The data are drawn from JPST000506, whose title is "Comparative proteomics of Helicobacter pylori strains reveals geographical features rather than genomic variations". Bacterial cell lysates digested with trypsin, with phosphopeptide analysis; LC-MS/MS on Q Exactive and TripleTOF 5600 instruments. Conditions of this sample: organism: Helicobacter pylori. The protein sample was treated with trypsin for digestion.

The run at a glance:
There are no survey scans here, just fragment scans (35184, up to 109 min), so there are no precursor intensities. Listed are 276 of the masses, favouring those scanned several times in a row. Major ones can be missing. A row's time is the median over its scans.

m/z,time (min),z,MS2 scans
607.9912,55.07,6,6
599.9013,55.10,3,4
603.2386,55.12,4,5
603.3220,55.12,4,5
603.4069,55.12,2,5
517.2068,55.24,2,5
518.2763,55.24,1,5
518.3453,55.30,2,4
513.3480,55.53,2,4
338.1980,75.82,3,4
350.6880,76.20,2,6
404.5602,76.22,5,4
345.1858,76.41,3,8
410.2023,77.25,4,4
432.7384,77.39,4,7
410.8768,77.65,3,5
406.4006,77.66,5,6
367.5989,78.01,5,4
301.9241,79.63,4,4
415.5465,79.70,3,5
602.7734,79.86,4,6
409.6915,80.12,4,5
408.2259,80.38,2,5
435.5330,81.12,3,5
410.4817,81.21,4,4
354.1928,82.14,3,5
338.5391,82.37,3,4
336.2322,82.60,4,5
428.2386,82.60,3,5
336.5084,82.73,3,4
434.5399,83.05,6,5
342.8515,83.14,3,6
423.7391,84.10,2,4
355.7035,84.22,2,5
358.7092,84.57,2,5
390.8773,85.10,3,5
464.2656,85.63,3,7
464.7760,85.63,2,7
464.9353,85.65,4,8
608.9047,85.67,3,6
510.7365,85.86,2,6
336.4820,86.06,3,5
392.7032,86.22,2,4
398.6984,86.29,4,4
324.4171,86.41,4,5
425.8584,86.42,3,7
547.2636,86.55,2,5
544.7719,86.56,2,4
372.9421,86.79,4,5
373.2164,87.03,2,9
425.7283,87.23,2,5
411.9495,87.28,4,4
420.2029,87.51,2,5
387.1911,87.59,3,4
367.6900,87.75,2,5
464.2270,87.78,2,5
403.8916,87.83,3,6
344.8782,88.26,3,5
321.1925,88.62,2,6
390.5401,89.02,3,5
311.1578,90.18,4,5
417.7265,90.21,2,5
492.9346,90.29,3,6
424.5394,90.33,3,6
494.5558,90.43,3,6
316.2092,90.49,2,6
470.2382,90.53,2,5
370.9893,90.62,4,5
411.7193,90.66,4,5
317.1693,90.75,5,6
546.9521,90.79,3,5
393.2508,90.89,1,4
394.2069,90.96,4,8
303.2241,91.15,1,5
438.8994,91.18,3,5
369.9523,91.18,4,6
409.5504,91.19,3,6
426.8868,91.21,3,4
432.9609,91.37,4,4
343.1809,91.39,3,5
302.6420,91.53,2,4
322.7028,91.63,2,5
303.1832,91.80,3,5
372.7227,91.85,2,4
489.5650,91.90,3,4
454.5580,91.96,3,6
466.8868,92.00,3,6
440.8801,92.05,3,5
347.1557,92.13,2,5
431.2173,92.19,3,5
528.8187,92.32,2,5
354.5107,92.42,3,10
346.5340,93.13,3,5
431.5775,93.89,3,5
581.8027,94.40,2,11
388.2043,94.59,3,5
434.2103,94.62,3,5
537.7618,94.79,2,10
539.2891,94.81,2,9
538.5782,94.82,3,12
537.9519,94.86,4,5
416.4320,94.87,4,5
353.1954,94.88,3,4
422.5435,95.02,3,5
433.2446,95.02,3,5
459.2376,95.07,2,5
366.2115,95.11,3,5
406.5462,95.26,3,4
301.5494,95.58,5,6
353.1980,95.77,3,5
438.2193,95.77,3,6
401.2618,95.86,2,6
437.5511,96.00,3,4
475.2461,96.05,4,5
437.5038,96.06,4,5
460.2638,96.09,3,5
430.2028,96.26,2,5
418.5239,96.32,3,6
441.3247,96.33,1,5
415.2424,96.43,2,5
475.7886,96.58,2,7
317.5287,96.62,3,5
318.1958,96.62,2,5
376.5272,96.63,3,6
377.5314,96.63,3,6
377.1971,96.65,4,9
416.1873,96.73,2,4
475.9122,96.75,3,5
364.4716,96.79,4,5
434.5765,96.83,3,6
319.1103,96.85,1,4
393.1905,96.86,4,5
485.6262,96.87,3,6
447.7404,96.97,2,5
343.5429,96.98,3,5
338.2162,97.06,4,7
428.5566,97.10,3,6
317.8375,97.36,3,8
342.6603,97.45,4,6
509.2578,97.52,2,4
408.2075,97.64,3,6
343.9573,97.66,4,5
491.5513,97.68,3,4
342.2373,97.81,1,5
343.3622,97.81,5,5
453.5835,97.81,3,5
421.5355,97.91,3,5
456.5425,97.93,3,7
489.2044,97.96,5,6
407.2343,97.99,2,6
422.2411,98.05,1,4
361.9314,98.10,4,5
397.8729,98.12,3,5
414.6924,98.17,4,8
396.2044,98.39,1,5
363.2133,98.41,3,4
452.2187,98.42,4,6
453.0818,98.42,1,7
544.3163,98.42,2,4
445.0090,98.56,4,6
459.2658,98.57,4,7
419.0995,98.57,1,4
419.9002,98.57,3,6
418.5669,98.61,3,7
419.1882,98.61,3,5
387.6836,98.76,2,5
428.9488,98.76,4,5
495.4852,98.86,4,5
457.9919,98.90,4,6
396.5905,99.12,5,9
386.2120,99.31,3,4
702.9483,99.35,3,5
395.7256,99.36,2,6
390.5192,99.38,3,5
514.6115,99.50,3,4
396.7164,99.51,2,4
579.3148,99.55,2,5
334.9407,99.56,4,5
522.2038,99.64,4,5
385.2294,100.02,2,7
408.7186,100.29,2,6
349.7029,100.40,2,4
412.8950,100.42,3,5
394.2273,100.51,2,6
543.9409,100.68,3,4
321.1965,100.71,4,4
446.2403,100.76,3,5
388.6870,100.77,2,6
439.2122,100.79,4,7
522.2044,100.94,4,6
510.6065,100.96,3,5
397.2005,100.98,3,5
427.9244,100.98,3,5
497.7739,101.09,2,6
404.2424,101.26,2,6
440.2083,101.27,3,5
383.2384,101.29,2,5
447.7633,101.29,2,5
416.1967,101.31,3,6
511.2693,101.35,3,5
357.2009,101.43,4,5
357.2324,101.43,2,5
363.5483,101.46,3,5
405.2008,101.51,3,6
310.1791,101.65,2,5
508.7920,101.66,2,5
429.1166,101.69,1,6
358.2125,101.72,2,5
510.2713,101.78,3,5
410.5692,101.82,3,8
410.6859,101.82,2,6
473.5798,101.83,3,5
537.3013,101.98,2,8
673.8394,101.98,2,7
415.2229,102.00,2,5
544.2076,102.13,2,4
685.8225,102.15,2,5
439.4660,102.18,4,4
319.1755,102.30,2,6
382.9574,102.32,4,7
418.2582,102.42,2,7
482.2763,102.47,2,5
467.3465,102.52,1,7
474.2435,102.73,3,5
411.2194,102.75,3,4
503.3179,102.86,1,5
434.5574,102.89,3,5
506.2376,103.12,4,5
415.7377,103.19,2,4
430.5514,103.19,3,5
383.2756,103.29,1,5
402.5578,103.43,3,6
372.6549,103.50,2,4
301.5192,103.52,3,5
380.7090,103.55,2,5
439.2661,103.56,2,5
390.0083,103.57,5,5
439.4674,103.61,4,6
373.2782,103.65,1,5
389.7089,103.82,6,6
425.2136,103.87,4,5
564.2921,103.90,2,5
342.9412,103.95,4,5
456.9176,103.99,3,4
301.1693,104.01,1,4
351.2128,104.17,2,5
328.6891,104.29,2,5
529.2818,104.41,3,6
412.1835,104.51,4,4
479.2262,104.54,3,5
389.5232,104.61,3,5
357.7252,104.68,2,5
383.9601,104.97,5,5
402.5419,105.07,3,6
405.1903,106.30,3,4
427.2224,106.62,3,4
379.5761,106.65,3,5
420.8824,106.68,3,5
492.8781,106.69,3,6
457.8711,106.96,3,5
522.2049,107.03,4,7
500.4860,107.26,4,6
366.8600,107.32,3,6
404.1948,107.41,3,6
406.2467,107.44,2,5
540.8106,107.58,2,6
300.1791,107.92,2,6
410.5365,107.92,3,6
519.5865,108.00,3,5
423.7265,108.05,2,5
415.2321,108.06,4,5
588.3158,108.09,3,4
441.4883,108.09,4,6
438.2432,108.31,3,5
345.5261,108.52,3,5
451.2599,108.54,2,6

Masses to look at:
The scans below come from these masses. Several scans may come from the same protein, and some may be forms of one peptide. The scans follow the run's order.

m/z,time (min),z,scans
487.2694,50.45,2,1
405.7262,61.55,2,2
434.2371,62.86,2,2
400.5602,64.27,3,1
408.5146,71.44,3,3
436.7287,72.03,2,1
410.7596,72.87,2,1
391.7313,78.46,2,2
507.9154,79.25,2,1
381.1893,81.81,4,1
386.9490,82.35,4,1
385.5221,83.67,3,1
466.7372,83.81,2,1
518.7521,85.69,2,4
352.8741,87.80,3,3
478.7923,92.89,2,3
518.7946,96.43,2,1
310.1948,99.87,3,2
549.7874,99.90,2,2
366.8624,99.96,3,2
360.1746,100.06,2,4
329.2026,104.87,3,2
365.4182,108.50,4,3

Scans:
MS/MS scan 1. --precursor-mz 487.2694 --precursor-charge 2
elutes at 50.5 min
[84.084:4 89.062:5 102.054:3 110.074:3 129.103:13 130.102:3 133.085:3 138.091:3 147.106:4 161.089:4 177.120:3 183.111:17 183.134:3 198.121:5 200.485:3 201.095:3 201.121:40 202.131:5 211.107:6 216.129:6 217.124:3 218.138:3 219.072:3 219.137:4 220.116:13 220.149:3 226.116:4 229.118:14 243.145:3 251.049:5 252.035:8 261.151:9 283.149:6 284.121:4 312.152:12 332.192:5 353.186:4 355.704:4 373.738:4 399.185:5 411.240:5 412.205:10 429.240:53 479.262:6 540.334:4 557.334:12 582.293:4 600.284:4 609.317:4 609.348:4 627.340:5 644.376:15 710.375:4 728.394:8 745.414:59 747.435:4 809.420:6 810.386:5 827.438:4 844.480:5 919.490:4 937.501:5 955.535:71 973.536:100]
Rank 1: EVTSKPANK (near certain, 99%)
Protein: Urease subunit beta (ureB, P69996)
Peaks accounted for:
* 102.05 = a1
* 129.10 = y1-H2O
* 147.11 = y1
* 198.12 = int(SK-H2O)
* 201.12 = a2
* 211.11 = b2-H2O
* 216.13 = int(SK)
* 229.12 = b2
* 243.15 = y2-H2O
* 261.15 = y2
* 312.15 = b3-H2O
* 332.19 = y3
* 399.19 = b4-H2O
* 412.21 = y4-NH3
* 429.24 = y4
* 557.33 = y5
* 627.34 = y6-NH3
* 644.38 = y6
* 728.39 = y7-NH3
* 745.41 = y7
* 809.42 = b8-H2O
* 810.39 = b8-NH3
* 827.44 = b8
* 844.48 = y8
* 973.54 = prec

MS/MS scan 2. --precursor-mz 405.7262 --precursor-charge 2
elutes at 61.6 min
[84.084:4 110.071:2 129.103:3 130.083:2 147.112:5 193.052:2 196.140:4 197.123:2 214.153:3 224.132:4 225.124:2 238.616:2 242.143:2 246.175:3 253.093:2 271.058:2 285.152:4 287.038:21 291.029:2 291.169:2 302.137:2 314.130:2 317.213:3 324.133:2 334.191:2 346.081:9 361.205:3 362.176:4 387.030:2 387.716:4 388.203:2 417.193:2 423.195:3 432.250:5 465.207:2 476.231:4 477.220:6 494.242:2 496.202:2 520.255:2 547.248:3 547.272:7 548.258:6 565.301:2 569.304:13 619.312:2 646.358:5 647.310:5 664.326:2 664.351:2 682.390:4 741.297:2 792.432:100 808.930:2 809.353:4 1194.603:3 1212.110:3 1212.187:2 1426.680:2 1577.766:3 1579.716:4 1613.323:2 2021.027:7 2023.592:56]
Rank 1: QLHDAVK (near certain, 99%)
Protein: Chaperonin GroEL (groEL, P42383)
Peaks accounted for:
* 110.07 = imm. H
* 129.10 = y1-H2O
* 130.08 = y1-NH3
* 147.11 = y1
* 214.15 = a2
* 224.13 = b2-H2O
* 225.12 = b2-NH3
* 238.62 = b4-H2O++
* 242.14 = b2
* 246.18 = y2
* 285.15 = y5++
* 317.21 = y3
* 324.13 = int(HDA)
* 361.21 = b3-H2O
* 362.18 = b3-NH3
* 423.20 = int(HDAV)
* 432.25 = y4
* 476.23 = b4-H2O
* 477.22 = b4-NH3
* 494.24 = b4
* 547.27 = b5-H2O
* 548.26 = b5-NH3
* 569.30 = y5
* 647.31 = b6-NH3
* 664.35 = b6
* 682.39 = y6

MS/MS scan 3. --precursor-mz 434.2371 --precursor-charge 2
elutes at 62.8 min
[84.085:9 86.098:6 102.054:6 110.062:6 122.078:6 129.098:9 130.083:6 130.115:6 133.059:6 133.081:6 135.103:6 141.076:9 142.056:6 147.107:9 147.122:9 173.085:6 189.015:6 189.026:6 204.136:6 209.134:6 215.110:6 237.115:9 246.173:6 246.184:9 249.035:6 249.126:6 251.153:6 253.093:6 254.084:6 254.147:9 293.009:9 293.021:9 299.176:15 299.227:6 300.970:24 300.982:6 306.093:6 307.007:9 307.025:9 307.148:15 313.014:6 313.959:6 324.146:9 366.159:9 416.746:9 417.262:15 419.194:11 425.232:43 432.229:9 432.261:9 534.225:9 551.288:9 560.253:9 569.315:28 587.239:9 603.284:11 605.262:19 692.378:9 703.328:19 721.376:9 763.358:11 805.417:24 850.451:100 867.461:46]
Relative to scan 2, the neutral mass is about 57.02 Da heavier. Shared peaks include scan 2's y4 and y5. Shifted by that mass: that scan's b6 to 721.38.
Rank 1: (cam)-QLHDAVK (likely, 70%)
Protein: Chaperonin GroEL (groEL, P42383), if the peptide is right
Peaks accounted for:
* 84.09 = imm. K-NH3
* 86.10 = imm. L/I
* 246.18 = y2
* 299.18 = b2
* 425.23 = prec-H2O++
* 432.26 = y4
* 569.32 = y5
* 721.38 = b6

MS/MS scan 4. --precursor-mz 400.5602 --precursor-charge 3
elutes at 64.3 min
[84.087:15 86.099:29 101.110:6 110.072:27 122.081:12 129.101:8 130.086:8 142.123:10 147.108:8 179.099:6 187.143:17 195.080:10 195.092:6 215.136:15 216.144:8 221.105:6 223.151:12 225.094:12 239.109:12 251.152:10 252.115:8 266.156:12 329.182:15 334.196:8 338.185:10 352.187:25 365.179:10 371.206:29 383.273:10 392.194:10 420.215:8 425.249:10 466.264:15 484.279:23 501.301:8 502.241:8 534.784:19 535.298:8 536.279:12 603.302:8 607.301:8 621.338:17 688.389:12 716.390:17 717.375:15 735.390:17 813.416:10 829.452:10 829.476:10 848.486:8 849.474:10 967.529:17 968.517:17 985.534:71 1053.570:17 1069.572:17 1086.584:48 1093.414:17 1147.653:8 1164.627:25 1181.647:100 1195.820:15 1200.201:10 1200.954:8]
Rank 1: LTHINHISHK (near certain, 99%)
Protein: Competence protein (AA973_05590, A0A024C9F8)
Peaks accounted for:
* 86.10 = imm. L/I
* 101.11 = imm. K
* 110.07 = imm. H
* 129.10 = y1-H2O
* 130.09 = y1-NH3
* 147.11 = y1
* 187.14 = a2
* 215.14 = b2
* 223.15 = int(HI-CO)
* 225.09 = int(SH)
* 251.15 = int(HI)
* 329.18 = y8+++
* 334.20 = b3-H2O
* 338.19 = int(HIS)
* 352.19 = b3
* 371.21 = y3
* 466.26 = y4-H2O
* 484.28 = y4
* 534.78 = y9-H2O++
* 535.30 = y9-NH3++
* 621.34 = y5
* 688.39 = a6
* 716.39 = b6
* 717.38 = y6-H2O
* 735.39 = y6
* 829.48 = b7
* 848.49 = y7
* 967.53 = y8-H2O
* 968.52 = y8-NH3
* 985.53 = y8
* 1053.57 = b9
* 1069.57 = y9-NH3
* 1086.58 = y9

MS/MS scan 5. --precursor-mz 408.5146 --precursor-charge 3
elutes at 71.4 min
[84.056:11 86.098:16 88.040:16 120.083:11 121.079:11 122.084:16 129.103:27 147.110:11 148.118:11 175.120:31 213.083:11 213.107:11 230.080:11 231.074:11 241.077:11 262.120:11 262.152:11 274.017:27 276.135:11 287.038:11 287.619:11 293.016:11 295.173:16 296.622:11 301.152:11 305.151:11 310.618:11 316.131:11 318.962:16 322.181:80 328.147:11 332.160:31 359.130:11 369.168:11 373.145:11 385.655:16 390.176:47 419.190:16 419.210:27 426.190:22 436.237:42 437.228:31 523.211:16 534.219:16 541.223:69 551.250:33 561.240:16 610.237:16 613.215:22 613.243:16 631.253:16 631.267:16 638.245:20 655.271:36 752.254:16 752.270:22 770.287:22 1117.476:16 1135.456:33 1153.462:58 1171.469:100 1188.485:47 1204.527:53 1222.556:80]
Rank 1: EEKGDNDNFR (near certain, 99%)
Protein: Urease subunit beta (ureB, P69996)
Peaks accounted for:
* 88.04 = imm. D
* 120.08 = imm. F
* 175.12 = y1
* 241.08 = b2-H2O
* 276.14 = y4++
* 301.15 = int(KGD)
* 305.15 = y2-NH3
* 322.18 = y2
* 328.15 = b6-H2O++
* 369.17 = b3-H2O
* 385.66 = b7-H2O++
* 419.19 = y7++
* 419.21 = y3-NH3
* 426.19 = b4-H2O
* 436.24 = y3
* 534.22 = y4-NH3
* 541.22 = b5-H2O
* 551.25 = y4
* 655.27 = b6-H2O
* 770.29 = b7-H2O

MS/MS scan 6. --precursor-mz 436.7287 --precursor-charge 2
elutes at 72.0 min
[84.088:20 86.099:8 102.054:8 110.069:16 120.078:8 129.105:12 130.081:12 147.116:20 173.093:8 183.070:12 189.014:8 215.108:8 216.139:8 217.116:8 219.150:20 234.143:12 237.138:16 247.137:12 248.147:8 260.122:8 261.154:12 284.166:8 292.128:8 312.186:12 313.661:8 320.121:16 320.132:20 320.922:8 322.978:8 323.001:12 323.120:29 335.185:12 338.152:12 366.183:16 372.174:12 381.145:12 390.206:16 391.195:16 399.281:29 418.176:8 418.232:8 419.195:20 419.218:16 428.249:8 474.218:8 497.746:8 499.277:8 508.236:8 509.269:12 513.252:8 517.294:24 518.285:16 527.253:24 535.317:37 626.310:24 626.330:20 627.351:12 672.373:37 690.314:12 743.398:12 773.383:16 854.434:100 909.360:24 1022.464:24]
Rank 1: VFVHENK (very likely, 90%)
Protein: Formyltetrahydrofolate deformylase (purU, A0AB36S1E5)
Peaks accounted for:
* 102.05 = imm. E
* 110.07 = imm. H
* 120.08 = imm. F
* 129.11 = y1-H2O
* 130.08 = y1-NH3
* 147.12 = y1
* 219.15 = a2
* 247.14 = b2
* 261.15 = y2
* 313.66 = y5++
* 372.17 = y3-H2O
* 390.21 = y3
* 527.25 = y4
* 626.33 = y5
* 773.38 = y6

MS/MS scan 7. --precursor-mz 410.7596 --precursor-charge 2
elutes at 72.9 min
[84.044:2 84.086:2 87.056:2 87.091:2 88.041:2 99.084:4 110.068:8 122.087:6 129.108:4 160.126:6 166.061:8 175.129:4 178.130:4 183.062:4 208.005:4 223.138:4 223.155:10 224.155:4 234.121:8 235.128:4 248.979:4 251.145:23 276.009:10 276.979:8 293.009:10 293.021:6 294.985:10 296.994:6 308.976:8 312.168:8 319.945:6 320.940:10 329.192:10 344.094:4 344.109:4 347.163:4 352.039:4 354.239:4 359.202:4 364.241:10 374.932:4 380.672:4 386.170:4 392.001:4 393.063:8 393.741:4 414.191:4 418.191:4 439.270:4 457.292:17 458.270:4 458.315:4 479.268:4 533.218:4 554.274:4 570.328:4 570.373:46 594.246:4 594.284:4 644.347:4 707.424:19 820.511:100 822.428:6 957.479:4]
Rank 1: LHLKPGR (near certain, 99%)
Protein: Inter-alpha-trypsin inhibitor heavy chain H2 (Fragments) (ITIH2, P56651, Bos taurus), a common contaminant
Peaks accounted for:
* 223.16 = a2
* 251.15 = b2
* 312.17 = y3-NH3
* 329.19 = y3
* 364.24 = b3
* 439.27 = y4-H2O
* 457.29 = y4
* 570.37 = y5
* 707.42 = y6
* 820.51 = prec

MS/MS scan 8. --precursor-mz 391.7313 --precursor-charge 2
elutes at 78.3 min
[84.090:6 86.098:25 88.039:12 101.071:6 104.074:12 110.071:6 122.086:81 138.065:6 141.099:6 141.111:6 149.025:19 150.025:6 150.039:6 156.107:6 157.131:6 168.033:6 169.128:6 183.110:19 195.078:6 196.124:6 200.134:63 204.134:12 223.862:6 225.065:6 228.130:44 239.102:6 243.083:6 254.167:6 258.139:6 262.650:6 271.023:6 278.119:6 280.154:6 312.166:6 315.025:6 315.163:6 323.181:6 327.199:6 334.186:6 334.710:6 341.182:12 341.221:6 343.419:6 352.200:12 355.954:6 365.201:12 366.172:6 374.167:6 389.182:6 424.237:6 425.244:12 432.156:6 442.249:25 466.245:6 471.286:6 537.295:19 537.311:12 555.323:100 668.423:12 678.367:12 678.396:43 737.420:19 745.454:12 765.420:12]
Rank 1: NILTHGK (near certain, 99%)
Protein: Cbb3-type cytochrome c oxidase subunit CcoP (ccoP, O87196)
Peaks accounted for:
* 86.10 = imm. L/I
* 110.07 = imm. H
* 200.13 = a2
* 204.13 = y2
* 228.13 = b2
* 323.18 = y3-H2O
* 334.19 = int(LTH-H2O)
* 334.71 = y6++
* 341.18 = y3
* 341.22 = b3
* 352.20 = int(LTH)
* 424.24 = y4-H2O
* 425.24 = b4-NH3
* 442.25 = b4
* 537.31 = y5-H2O
* 555.32 = y5
* 668.42 = y6

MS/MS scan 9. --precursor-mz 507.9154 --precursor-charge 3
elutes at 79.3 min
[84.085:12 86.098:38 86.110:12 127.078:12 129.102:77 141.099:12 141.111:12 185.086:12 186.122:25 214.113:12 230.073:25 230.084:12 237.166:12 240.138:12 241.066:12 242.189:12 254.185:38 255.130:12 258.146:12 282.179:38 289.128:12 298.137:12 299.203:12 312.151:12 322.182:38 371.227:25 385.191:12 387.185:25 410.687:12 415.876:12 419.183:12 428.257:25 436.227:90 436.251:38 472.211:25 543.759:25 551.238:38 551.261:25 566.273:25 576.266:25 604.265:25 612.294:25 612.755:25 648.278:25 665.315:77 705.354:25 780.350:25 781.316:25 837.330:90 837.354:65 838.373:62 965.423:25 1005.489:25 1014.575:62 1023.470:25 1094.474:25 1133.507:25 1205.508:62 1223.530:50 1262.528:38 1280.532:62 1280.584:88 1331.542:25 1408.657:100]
Rank 1: (cam)-LKEEKGDNDNFR (toss-up, 40%); or LK(cam)EEKGDNDNFR (long shot, 15%); or LKEE(cam)KGDNDNFR (long shot, 10%); or LKEEK(cam)GDNDNFR (long shot, 5%)
Protein: Urease subunit beta (ureB, P69996), if the peptide is right
Peaks accounted for (top candidate):
* 86.10 = imm. L/I
* 141.10 = b2-H2O++
* 282.18 = b2-NH3
* 299.20 = b2
* 322.18 = y2
* 387.19 = int(KEE)
* 419.18 = y7++
* 428.26 = b3
* 436.23 = y3
* 543.76 = b9++
* 551.26 = y4
* 648.28 = y5-NH3
* 665.32 = y5
* 780.35 = y6
* 837.35 = y7
* 965.42 = y8
* 1094.47 = y9
* 1205.51 = y10-H2O
* 1223.53 = y10

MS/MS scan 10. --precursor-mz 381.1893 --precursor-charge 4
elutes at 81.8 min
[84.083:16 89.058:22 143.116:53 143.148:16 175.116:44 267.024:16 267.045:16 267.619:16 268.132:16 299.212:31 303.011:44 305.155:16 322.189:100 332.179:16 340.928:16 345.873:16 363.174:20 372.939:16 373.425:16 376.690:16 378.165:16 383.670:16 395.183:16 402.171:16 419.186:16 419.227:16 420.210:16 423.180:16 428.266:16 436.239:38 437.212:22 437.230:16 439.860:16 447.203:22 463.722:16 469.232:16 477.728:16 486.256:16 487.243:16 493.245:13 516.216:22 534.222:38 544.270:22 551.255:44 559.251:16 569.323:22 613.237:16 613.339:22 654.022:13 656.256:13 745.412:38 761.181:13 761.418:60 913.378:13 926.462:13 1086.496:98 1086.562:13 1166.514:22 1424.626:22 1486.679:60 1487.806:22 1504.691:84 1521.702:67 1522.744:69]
Rank 1: (cam)-LKEEKGDNDNFR (toss-up, 45%); or LK(cam)EEKGDNDNFR (long shot, 15%)
Protein: Urease subunit beta (ureB, P69996), if the peptide is right
Peaks accounted for (top candidate):
* 84.08 = imm. K-NH3
* 143.12 = a1
* 175.12 = y1
* 267.62 = y4-NH3++
* 299.21 = b2
* 305.16 = y2-NH3
* 322.19 = y2
* 376.69 = prec-H2O++++
* 419.19 = y7++
* 419.23 = y3-NH3
* 420.21 = b7-H2O++
* 428.27 = b3
* 436.24 = y3
* 477.73 = b8-NH3++
* 486.26 = b8++
* 534.22 = y4-NH3
* 551.26 = y4
* 1086.50 = b9

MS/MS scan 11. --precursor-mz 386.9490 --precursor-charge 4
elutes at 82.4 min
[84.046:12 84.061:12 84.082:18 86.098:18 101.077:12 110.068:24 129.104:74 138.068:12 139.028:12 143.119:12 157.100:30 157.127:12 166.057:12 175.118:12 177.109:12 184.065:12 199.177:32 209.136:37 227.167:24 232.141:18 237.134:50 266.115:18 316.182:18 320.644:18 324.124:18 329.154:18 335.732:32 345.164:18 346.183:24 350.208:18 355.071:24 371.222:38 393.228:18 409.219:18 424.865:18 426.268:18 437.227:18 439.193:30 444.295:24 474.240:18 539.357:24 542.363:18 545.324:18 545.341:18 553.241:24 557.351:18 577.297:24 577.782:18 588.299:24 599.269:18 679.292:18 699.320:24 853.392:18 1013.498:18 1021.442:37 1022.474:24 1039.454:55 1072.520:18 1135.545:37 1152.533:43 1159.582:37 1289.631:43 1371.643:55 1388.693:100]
Rank 1: GVVHIGEHQNQNGR (near certain, 99%)
Protein: tRNA uridine 5-carboxymethylaminomethyl modification enzyme MnmG (mnmG, P56138)
Peaks accounted for:
* 84.05 = imm. E-H2O
* 86.10 = imm. L/I
* 129.10 = a2
* 157.10 = b2
* 175.12 = y1
* 209.14 = int(VH-CO)
* 232.14 = y2
* 237.13 = int(VH)
* 329.15 = y3-NH3
* 346.18 = y3
* 393.23 = b4
* 474.24 = y4
* 545.32 = b6-H2O
* 588.30 = y5
* 699.32 = y6-NH3
* 853.39 = y7
* 1021.44 = y9-H2O
* 1022.47 = y9-NH3
* 1039.45 = y9
* 1135.55 = y10-NH3
* 1152.53 = y10
* 1289.63 = y11
* 1371.64 = y12-NH3
* 1388.69 = y12

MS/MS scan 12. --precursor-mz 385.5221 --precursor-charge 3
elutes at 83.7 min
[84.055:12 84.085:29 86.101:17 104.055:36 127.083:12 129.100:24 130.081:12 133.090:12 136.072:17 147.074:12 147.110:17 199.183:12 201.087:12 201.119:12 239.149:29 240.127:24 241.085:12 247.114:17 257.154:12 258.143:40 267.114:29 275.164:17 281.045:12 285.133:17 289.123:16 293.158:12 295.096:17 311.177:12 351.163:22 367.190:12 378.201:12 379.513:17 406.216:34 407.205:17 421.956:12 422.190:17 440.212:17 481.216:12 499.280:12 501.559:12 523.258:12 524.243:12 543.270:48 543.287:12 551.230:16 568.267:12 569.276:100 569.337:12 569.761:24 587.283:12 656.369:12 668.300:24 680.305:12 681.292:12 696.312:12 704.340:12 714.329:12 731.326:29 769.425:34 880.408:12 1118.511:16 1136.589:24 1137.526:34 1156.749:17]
Rank 1: QKAEEYMQK (near certain, 99%)
Protein: a variant or close relative of beta-lactamase (hp1117, A5JGJ1)
Peaks accounted for:
* 104.06 = imm. M
* 129.10 = y1-H2O
* 130.08 = y1-NH3
* 136.07 = imm. Y
* 147.11 = y1
* 239.15 = b2-H2O
* 240.13 = b2-NH3
* 257.15 = b2
* 258.14 = y2-NH3
* 275.16 = y2
* 285.13 = y4++
* 311.18 = b3-NH3
* 379.51 = prec-H2O+++
* 406.22 = y3
* 440.21 = b4-NH3
* 568.27 = b5-H2O
* 569.28 = y4
* 680.31 = y5-H2O
* 681.29 = y5-NH3
* 731.33 = b6-H2O
* 880.41 = b7

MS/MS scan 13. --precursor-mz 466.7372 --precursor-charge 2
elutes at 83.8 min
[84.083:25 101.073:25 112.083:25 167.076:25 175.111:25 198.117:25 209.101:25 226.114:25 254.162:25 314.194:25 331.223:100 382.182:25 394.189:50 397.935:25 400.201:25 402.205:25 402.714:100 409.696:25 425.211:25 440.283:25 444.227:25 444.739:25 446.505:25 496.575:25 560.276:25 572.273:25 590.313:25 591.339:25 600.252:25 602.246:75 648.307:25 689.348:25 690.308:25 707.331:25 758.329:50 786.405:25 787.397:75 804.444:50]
Rank 1: (cam)-APGFGDRR (likely, 70%)
Protein: Chaperonin GroEL (groEL, P42383), if the peptide is right
Peaks accounted for:
* 101.07 = a1
* 112.08 = imm. R-NH3
* 175.11 = y1
* 198.12 = a2
* 226.11 = b2
* 314.19 = y2-NH3
* 331.22 = y2
* 394.19 = y7-NH3++
* 402.71 = y7++
* 602.25 = b6
* 689.35 = y6-H2O
* 690.31 = y6-NH3
* 707.33 = y6
* 758.33 = b7
* 786.41 = y7-H2O
* 787.40 = y7-NH3

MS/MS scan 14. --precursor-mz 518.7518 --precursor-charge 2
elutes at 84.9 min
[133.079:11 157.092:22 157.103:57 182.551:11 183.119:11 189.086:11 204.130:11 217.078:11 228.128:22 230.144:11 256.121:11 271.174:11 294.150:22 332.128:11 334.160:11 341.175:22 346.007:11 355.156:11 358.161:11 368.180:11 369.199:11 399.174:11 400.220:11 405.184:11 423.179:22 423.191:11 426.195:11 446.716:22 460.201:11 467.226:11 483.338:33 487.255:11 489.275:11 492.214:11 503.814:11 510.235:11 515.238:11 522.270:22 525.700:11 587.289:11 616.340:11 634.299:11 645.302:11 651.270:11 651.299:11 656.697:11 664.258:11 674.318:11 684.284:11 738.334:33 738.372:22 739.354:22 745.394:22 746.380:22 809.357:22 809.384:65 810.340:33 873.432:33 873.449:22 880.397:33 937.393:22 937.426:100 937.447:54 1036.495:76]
Rank 1: VGAASEVEM(ox)K (near certain, 99%)
Protein: Chaperonin GroEL (groEL, P42383)
Peaks accounted for:
* 157.09 = b2
* 228.13 = b3
* 294.15 = y2
* 358.16 = int(EVE)
* 368.18 = b5-H2O
* 405.18 = y7++
* 423.19 = y3
* 460.20 = y9-H2O++
* 487.26 = a6
* 510.24 = prec-NH3++
* 515.24 = b6
* 522.27 = y4
* 634.30 = y5-NH3
* 651.30 = y5
* 738.33 = y6
* 809.38 = y7
* 873.43 = y9-CH4SO
* 880.40 = y8
* 937.43 = y9
* 1036.50 = prec

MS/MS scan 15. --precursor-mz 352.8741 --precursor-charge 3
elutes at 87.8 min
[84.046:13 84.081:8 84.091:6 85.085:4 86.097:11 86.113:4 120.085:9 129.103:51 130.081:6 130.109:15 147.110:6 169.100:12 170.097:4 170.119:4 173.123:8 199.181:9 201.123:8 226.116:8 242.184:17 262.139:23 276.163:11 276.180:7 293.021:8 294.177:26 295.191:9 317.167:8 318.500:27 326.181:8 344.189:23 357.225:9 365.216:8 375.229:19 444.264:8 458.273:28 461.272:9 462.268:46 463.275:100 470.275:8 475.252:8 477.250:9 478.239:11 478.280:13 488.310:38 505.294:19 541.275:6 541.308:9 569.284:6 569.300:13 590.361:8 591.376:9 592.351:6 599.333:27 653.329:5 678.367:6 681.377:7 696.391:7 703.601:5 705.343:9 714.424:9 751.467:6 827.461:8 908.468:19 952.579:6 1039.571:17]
Rank 1: TKNPQLIDK (near certain, 99%)
Protein: Cbb3-type cytochrome c oxidase subunit CcoP (ccoP, O87196)
Peaks accounted for:
* 84.05 = imm. Q-NH3
* 84.08 = imm. K-NH3
* 86.10 = imm. L/I
* 129.10 = y1-H2O
* 130.08 = y1-NH3
* 130.11 = y1-H2O isotope
* 147.11 = y1
* 262.14 = y2
* 326.18 = b3-H2O
* 344.19 = b3
* 357.23 = y6++
* 375.23 = y3
* 478.28 = y8++
* 488.31 = y4
* 541.31 = a5
* 569.30 = b5
* 599.33 = y5-NH3
* 696.39 = y6-NH3
* 827.46 = y7

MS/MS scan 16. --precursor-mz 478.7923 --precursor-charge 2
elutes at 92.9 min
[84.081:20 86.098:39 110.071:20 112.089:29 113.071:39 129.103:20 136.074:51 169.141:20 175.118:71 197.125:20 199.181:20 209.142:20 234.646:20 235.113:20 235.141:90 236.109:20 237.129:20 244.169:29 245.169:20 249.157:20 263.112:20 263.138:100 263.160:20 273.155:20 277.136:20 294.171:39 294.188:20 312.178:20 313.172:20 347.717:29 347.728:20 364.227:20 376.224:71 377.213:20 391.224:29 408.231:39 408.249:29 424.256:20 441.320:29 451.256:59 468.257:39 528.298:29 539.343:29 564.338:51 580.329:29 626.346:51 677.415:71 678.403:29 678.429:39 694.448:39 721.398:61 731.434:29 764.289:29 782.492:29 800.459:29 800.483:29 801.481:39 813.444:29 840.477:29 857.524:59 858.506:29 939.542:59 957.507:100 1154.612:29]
Rank 1: VYLIHRR (near certain, 99%)
Protein: Thioredoxin reductase (trxB, P56431)
Peaks accounted for:
* 86.10 = imm. L/I
* 110.07 = imm. H
* 112.09 = imm. R-NH3
* 136.07 = imm. Y
* 175.12 = y1
* 235.14 = a2
* 263.14 = b2
* 347.73 = y5++
* 376.22 = b3
* 451.26 = y3-NH3
* 564.34 = y4-NH3
* 626.35 = b5
* 677.42 = y5-NH3
* 678.43 = y5-NH3 isotope
* 694.45 = y5
* 782.49 = b6
* 840.48 = y6-NH3
* 857.52 = y6

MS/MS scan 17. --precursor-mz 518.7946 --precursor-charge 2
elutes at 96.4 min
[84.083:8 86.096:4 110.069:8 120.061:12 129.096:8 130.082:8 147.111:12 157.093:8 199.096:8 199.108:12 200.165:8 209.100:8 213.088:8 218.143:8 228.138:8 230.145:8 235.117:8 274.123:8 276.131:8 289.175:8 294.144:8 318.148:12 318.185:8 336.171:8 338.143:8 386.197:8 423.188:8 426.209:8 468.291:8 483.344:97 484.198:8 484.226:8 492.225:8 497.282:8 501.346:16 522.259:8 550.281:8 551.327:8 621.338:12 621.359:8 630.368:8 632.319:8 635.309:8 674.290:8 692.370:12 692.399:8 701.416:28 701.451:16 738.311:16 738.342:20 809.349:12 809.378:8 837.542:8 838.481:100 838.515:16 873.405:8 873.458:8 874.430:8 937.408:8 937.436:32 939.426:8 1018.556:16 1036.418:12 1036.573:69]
Rank 1: TPHAEVLAAK (near certain, 99%)
Protein: a variant or close relative of Bifunctional diaminohydroxyphosphoribosylaminopyrimidine deaminase/5-amino-6-(5-phosphoribosylamino)uracil reductase (HGK51_07285, A0ABD7CE54)
Peaks accounted for:
* 84.08 = imm. K-NH3
* 86.10 = imm. L/I
* 110.07 = imm. H
* 130.08 = y1-NH3
* 147.11 = y1
* 199.11 = b2
* 218.14 = y2
* 318.15 = b3-H2O
* 336.17 = b3
* 338.14 = int(HAE)
* 501.35 = y5
* 630.37 = y6
* 635.31 = b6
* 701.42 = y7
* 838.48 = y8
* 1036.57 = prec
Further peaks fit a co-eluting peptide: VGAASEVEM(ox)K, charge 2, m/z 518.75; its peaks: b2 157.09, b3 228.14, y2 294.14, b5 386.20, y3 423.19, y4 522.26, y7 809.38, y9 937.44

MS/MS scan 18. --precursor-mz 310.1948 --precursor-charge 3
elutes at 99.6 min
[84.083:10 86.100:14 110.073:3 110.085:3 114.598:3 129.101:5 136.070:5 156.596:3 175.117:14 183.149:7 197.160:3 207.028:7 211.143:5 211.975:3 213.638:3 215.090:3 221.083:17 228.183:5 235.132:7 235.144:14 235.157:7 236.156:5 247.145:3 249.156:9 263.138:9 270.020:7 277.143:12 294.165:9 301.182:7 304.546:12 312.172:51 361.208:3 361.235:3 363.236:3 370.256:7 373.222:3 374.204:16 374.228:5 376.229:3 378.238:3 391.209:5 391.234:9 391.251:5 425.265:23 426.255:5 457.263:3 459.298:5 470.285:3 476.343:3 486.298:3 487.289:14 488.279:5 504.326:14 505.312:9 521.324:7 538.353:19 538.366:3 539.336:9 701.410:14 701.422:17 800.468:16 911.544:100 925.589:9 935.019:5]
Rank 1: KVYLIHR (near certain, 99%)
Protein: Thioredoxin reductase (trxB, P56431)
Peaks accounted for:
* 84.08 = imm. K-NH3
* 110.07 = imm. H
* 156.60 = y2++
* 175.12 = y1
* 211.14 = b2-NH3
* 294.17 = y2-H2O
* 312.17 = y2
* 363.24 = a3
* 373.22 = b3-H2O
* 374.20 = b3-NH3
* 376.23 = int(VYL)
* 391.23 = b3
* 425.27 = y3
* 486.30 = b4-H2O
* 487.29 = b4-NH3
* 504.33 = b4
* 521.32 = y4-NH3
* 538.35 = y4
* 701.41 = y5
* 800.47 = y6

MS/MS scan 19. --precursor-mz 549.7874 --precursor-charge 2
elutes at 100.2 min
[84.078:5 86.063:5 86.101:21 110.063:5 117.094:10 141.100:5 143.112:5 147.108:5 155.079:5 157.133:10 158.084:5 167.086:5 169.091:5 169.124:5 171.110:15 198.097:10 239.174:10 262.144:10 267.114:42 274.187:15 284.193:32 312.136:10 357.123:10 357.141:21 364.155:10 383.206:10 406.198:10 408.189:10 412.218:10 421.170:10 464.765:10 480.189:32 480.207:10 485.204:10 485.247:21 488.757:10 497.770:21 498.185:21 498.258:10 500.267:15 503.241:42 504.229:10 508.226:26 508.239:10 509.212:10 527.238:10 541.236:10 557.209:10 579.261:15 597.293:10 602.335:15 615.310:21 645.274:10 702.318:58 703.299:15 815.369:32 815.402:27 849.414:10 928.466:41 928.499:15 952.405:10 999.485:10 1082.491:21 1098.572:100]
Rank 1: VALIGHSGC(cam)GK (near certain, 99%)
Protein: ABC transporter ATP-binding protein (HG562_05910, A0AAE7TRM7)
Peaks accounted for:
* 84.08 = imm. K-NH3
* 143.11 = a2
* 147.11 = y1
* 171.11 = b2
* 284.19 = b3
* 364.16 = y3
* 408.19 = y8++
* 421.17 = y4
* 500.27 = y10++
* 508.23 = y5
* 645.27 = y6
* 702.32 = y7
* 815.37 = y8
* 928.47 = y9
* 999.49 = y10

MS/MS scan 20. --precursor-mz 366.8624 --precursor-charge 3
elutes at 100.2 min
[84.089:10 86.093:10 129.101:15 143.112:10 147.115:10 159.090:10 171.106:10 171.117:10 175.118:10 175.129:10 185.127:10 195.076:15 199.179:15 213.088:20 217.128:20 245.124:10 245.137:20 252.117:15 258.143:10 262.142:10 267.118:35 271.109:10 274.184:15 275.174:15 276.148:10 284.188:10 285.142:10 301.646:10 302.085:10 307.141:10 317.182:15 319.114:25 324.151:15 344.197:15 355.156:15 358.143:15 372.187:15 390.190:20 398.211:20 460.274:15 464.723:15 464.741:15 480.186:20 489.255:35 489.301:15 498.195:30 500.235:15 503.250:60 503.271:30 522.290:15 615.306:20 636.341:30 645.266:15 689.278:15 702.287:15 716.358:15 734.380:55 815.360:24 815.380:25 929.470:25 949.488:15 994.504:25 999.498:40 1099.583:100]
Same neutral mass as scan 19, in a different charge state and at about the same time. Shared peaks include that scan's b3, y6, y8 and y10.
Rank 1: VALIGHSGC(cam)GK (very likely, 90%)
Protein: ABC transporter ATP-binding protein (HG562_05910, A0AAE7TRM7)
Peaks accounted for:
* 129.10 = y1-H2O
* 147.12 = y1
* 171.12 = b2
* 284.19 = b3
* 464.74 = y9++
* 645.27 = y6
* 702.29 = y7
* 815.38 = y8
* 999.50 = y10

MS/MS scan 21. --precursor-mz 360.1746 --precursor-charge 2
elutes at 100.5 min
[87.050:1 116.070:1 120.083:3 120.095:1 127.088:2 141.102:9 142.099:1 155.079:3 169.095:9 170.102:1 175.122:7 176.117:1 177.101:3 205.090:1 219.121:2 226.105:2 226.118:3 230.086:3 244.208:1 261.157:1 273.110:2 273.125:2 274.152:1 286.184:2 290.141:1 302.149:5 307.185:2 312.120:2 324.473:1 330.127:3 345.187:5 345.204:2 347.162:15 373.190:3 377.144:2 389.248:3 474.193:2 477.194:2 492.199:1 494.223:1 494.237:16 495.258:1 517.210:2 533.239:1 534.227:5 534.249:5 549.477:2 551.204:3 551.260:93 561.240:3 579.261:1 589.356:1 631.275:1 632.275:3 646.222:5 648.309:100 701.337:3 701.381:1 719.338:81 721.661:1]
Rank 1: APGFGDR (near certain, 99%)
Protein: Chaperonin GroEL (groEL, P42383)
Peaks accounted for:
* 120.08 = imm. F
* 127.09 = int(PG-CO)
* 141.10 = a2
* 155.08 = int(PG)
* 169.10 = b2
* 170.10 = b2 isotope
* 175.12 = y1
* 226.12 = b3
* 273.13 = y2-NH3
* 290.14 = y2
* 302.15 = int(PGF)
* 345.19 = a4
* 347.16 = y3
* 373.19 = b4
* 377.14 = int(GFGD)
* 474.19 = int(PGFGD)
* 477.19 = y4-NH3
* 494.24 = y4
* 533.24 = y5-H2O
* 534.23 = y5-NH3
* 551.26 = y5
* 631.28 = y6-NH3
* 648.31 = y6
* 719.34 = prec

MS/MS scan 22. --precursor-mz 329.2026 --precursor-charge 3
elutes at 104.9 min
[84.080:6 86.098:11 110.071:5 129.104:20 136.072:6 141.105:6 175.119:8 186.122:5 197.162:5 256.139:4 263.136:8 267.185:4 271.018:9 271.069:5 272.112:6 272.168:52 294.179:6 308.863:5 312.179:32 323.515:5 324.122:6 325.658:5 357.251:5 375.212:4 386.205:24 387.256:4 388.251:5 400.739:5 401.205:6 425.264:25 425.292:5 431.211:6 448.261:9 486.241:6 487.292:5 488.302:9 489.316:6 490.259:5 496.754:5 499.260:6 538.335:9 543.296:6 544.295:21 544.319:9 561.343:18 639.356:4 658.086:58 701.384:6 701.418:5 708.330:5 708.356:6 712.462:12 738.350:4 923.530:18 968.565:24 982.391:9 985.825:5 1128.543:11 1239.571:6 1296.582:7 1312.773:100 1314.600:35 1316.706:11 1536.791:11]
Rank 1: (cam)-KVYLIHR (toss-up, 45%); or K(cam)VYLIHR (toss-up, 40%)
Protein: Thioredoxin reductase (trxB, P56431)
Peaks accounted for (top candidate):
* 84.08 = imm. K-NH3
* 86.10 = imm. L/I
* 110.07 = imm. H
* 175.12 = y1
* 186.12 = b1
* 267.19 = b2-H2O
* 272.17 = b4-H2O++
* 312.18 = y2
* 323.52 = prec-NH3+++
* 400.74 = y6++
* 425.26 = y3
* 448.26 = b3
* 489.32 = int(VYLI)
* 538.34 = y4
* 544.32 = b4-NH3
* 561.34 = b4
* 701.42 = y5

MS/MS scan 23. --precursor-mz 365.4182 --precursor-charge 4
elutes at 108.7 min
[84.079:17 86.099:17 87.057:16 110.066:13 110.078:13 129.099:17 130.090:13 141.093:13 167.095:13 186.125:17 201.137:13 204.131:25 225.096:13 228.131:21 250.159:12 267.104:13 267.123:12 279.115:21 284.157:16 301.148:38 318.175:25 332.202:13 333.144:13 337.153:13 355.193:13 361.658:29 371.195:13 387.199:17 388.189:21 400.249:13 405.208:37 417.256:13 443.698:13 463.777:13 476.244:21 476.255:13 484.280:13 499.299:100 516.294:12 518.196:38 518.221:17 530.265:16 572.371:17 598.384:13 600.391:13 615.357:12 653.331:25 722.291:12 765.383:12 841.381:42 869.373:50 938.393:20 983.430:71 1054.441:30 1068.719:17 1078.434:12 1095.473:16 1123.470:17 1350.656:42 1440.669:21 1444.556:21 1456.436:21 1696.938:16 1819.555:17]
Rank 1: HEGH(cam)FGFNASNGK (long shot, 35%); or (cam)-HEGHFGFNASNGK (long shot, 30%)
Protein: Chaperonin GroEL (groEL, P42383), if the peptide is right
Peaks accounted for (top candidate):
* 84.08 = imm. K-NH3
* 87.06 = imm. N
* 129.10 = y1-H2O
* 130.09 = y1-NH3
* 186.13 = y2-H2O
* 204.13 = y2
* 267.10 = b2
* 301.15 = y3-NH3
* 318.18 = y3
* 333.14 = b5++
* 361.66 = b6++
* 387.20 = y4-H2O
* 388.19 = y4-NH3
* 405.21 = y4
* 476.24 = y5
* 518.22 = b4
* 722.29 = b6
* 841.38 = a7
* 869.37 = b7
* 983.43 = b8
* 1054.44 = b9
* 1123.47 = b10-H2O

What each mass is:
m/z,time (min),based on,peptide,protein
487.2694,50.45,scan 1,EVTSKPANK,ureB
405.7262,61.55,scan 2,QLHDAVK,groEL
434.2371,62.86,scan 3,(cam)-QLHDAVK (uncertain),"groEL, if the peptide is right"
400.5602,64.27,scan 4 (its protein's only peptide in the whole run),LTHINHISHK,Competence protein (A0A024C9F8) (rests on one peptide)
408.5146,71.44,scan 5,EEKGDNDNFR,ureB
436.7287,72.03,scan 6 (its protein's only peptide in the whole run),VFVHENK,purU (rests on one peptide)
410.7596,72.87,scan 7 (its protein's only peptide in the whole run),LHLKPGR,"ITIH2 of Bos taurus, a contaminant (rests on one peptide)"
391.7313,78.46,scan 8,NILTHGK,ccoP
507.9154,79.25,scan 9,(cam)-LKEEKGDNDNFR (only a guess),"ureB, if the peptide is right"
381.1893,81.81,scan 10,(cam)-LKEEKGDNDNFR (only a guess),"ureB, if the peptide is right"
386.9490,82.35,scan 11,GVVHIGEHQNQNGR,mnmG
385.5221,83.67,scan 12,QKAEEYMQK,a variant or close relative of beta-lactamase (A5JGJ1)
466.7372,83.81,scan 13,(cam)-APGFGDRR (uncertain),"groEL, if the peptide is right"
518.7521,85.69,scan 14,VGAASEVEM(ox)K,groEL
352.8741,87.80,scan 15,TKNPQLIDK,ccoP
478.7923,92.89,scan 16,VYLIHRR,trxB
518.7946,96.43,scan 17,TPHAEVLAAK,a variant or close relative of Bifunctional diaminohydroxyphosphoribosylaminopyrimidine deaminase/5-amino-6-(5-phosphoribosylamino)uracil reductase (A0ABD7CE54)
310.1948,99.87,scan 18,KVYLIHR,trxB
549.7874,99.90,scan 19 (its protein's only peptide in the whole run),VALIGHSGC(cam)GK,ABC transporter ATP-binding protein (A0AAE7TRM7) (rests on one peptide)
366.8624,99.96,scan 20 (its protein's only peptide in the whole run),VALIGHSGC(cam)GK,ABC transporter ATP-binding protein (A0AAE7TRM7) (rests on one peptide)
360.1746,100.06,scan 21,APGFGDR,groEL
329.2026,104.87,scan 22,(cam)-KVYLIHR (site uncertain),trxB
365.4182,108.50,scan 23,HEGH(cam)FGFNASNGK (only a guess),"groEL, if the peptide is right"

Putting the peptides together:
- Scans 1 and 5: 2 peptides of Urease subunit beta (ureB, P69996). These scans cover residues 392-401 and 551-559 of its 569 residues. Scans 9 and 10 may belong here too.
- Scans 2, 14 and 21: 3 peptides of Chaperonin GroEL (groEL, P42383). These scans cover residues 21-27, 277-283 and 380-389 of its 546 residues. Scans 3, 13 and 23 may belong here too.
- Scans 8 and 15: 2 peptides of Cbb3-type cytochrome c oxidase subunit CcoP (ccoP, O87196). These scans cover residues 201-209 and 251-257 of its 292 residues.
- Scans 16, 18 and 22: 2 peptides of Thioredoxin reductase (trxB, P56431). These scans cover residues 168-175 of its 311 residues.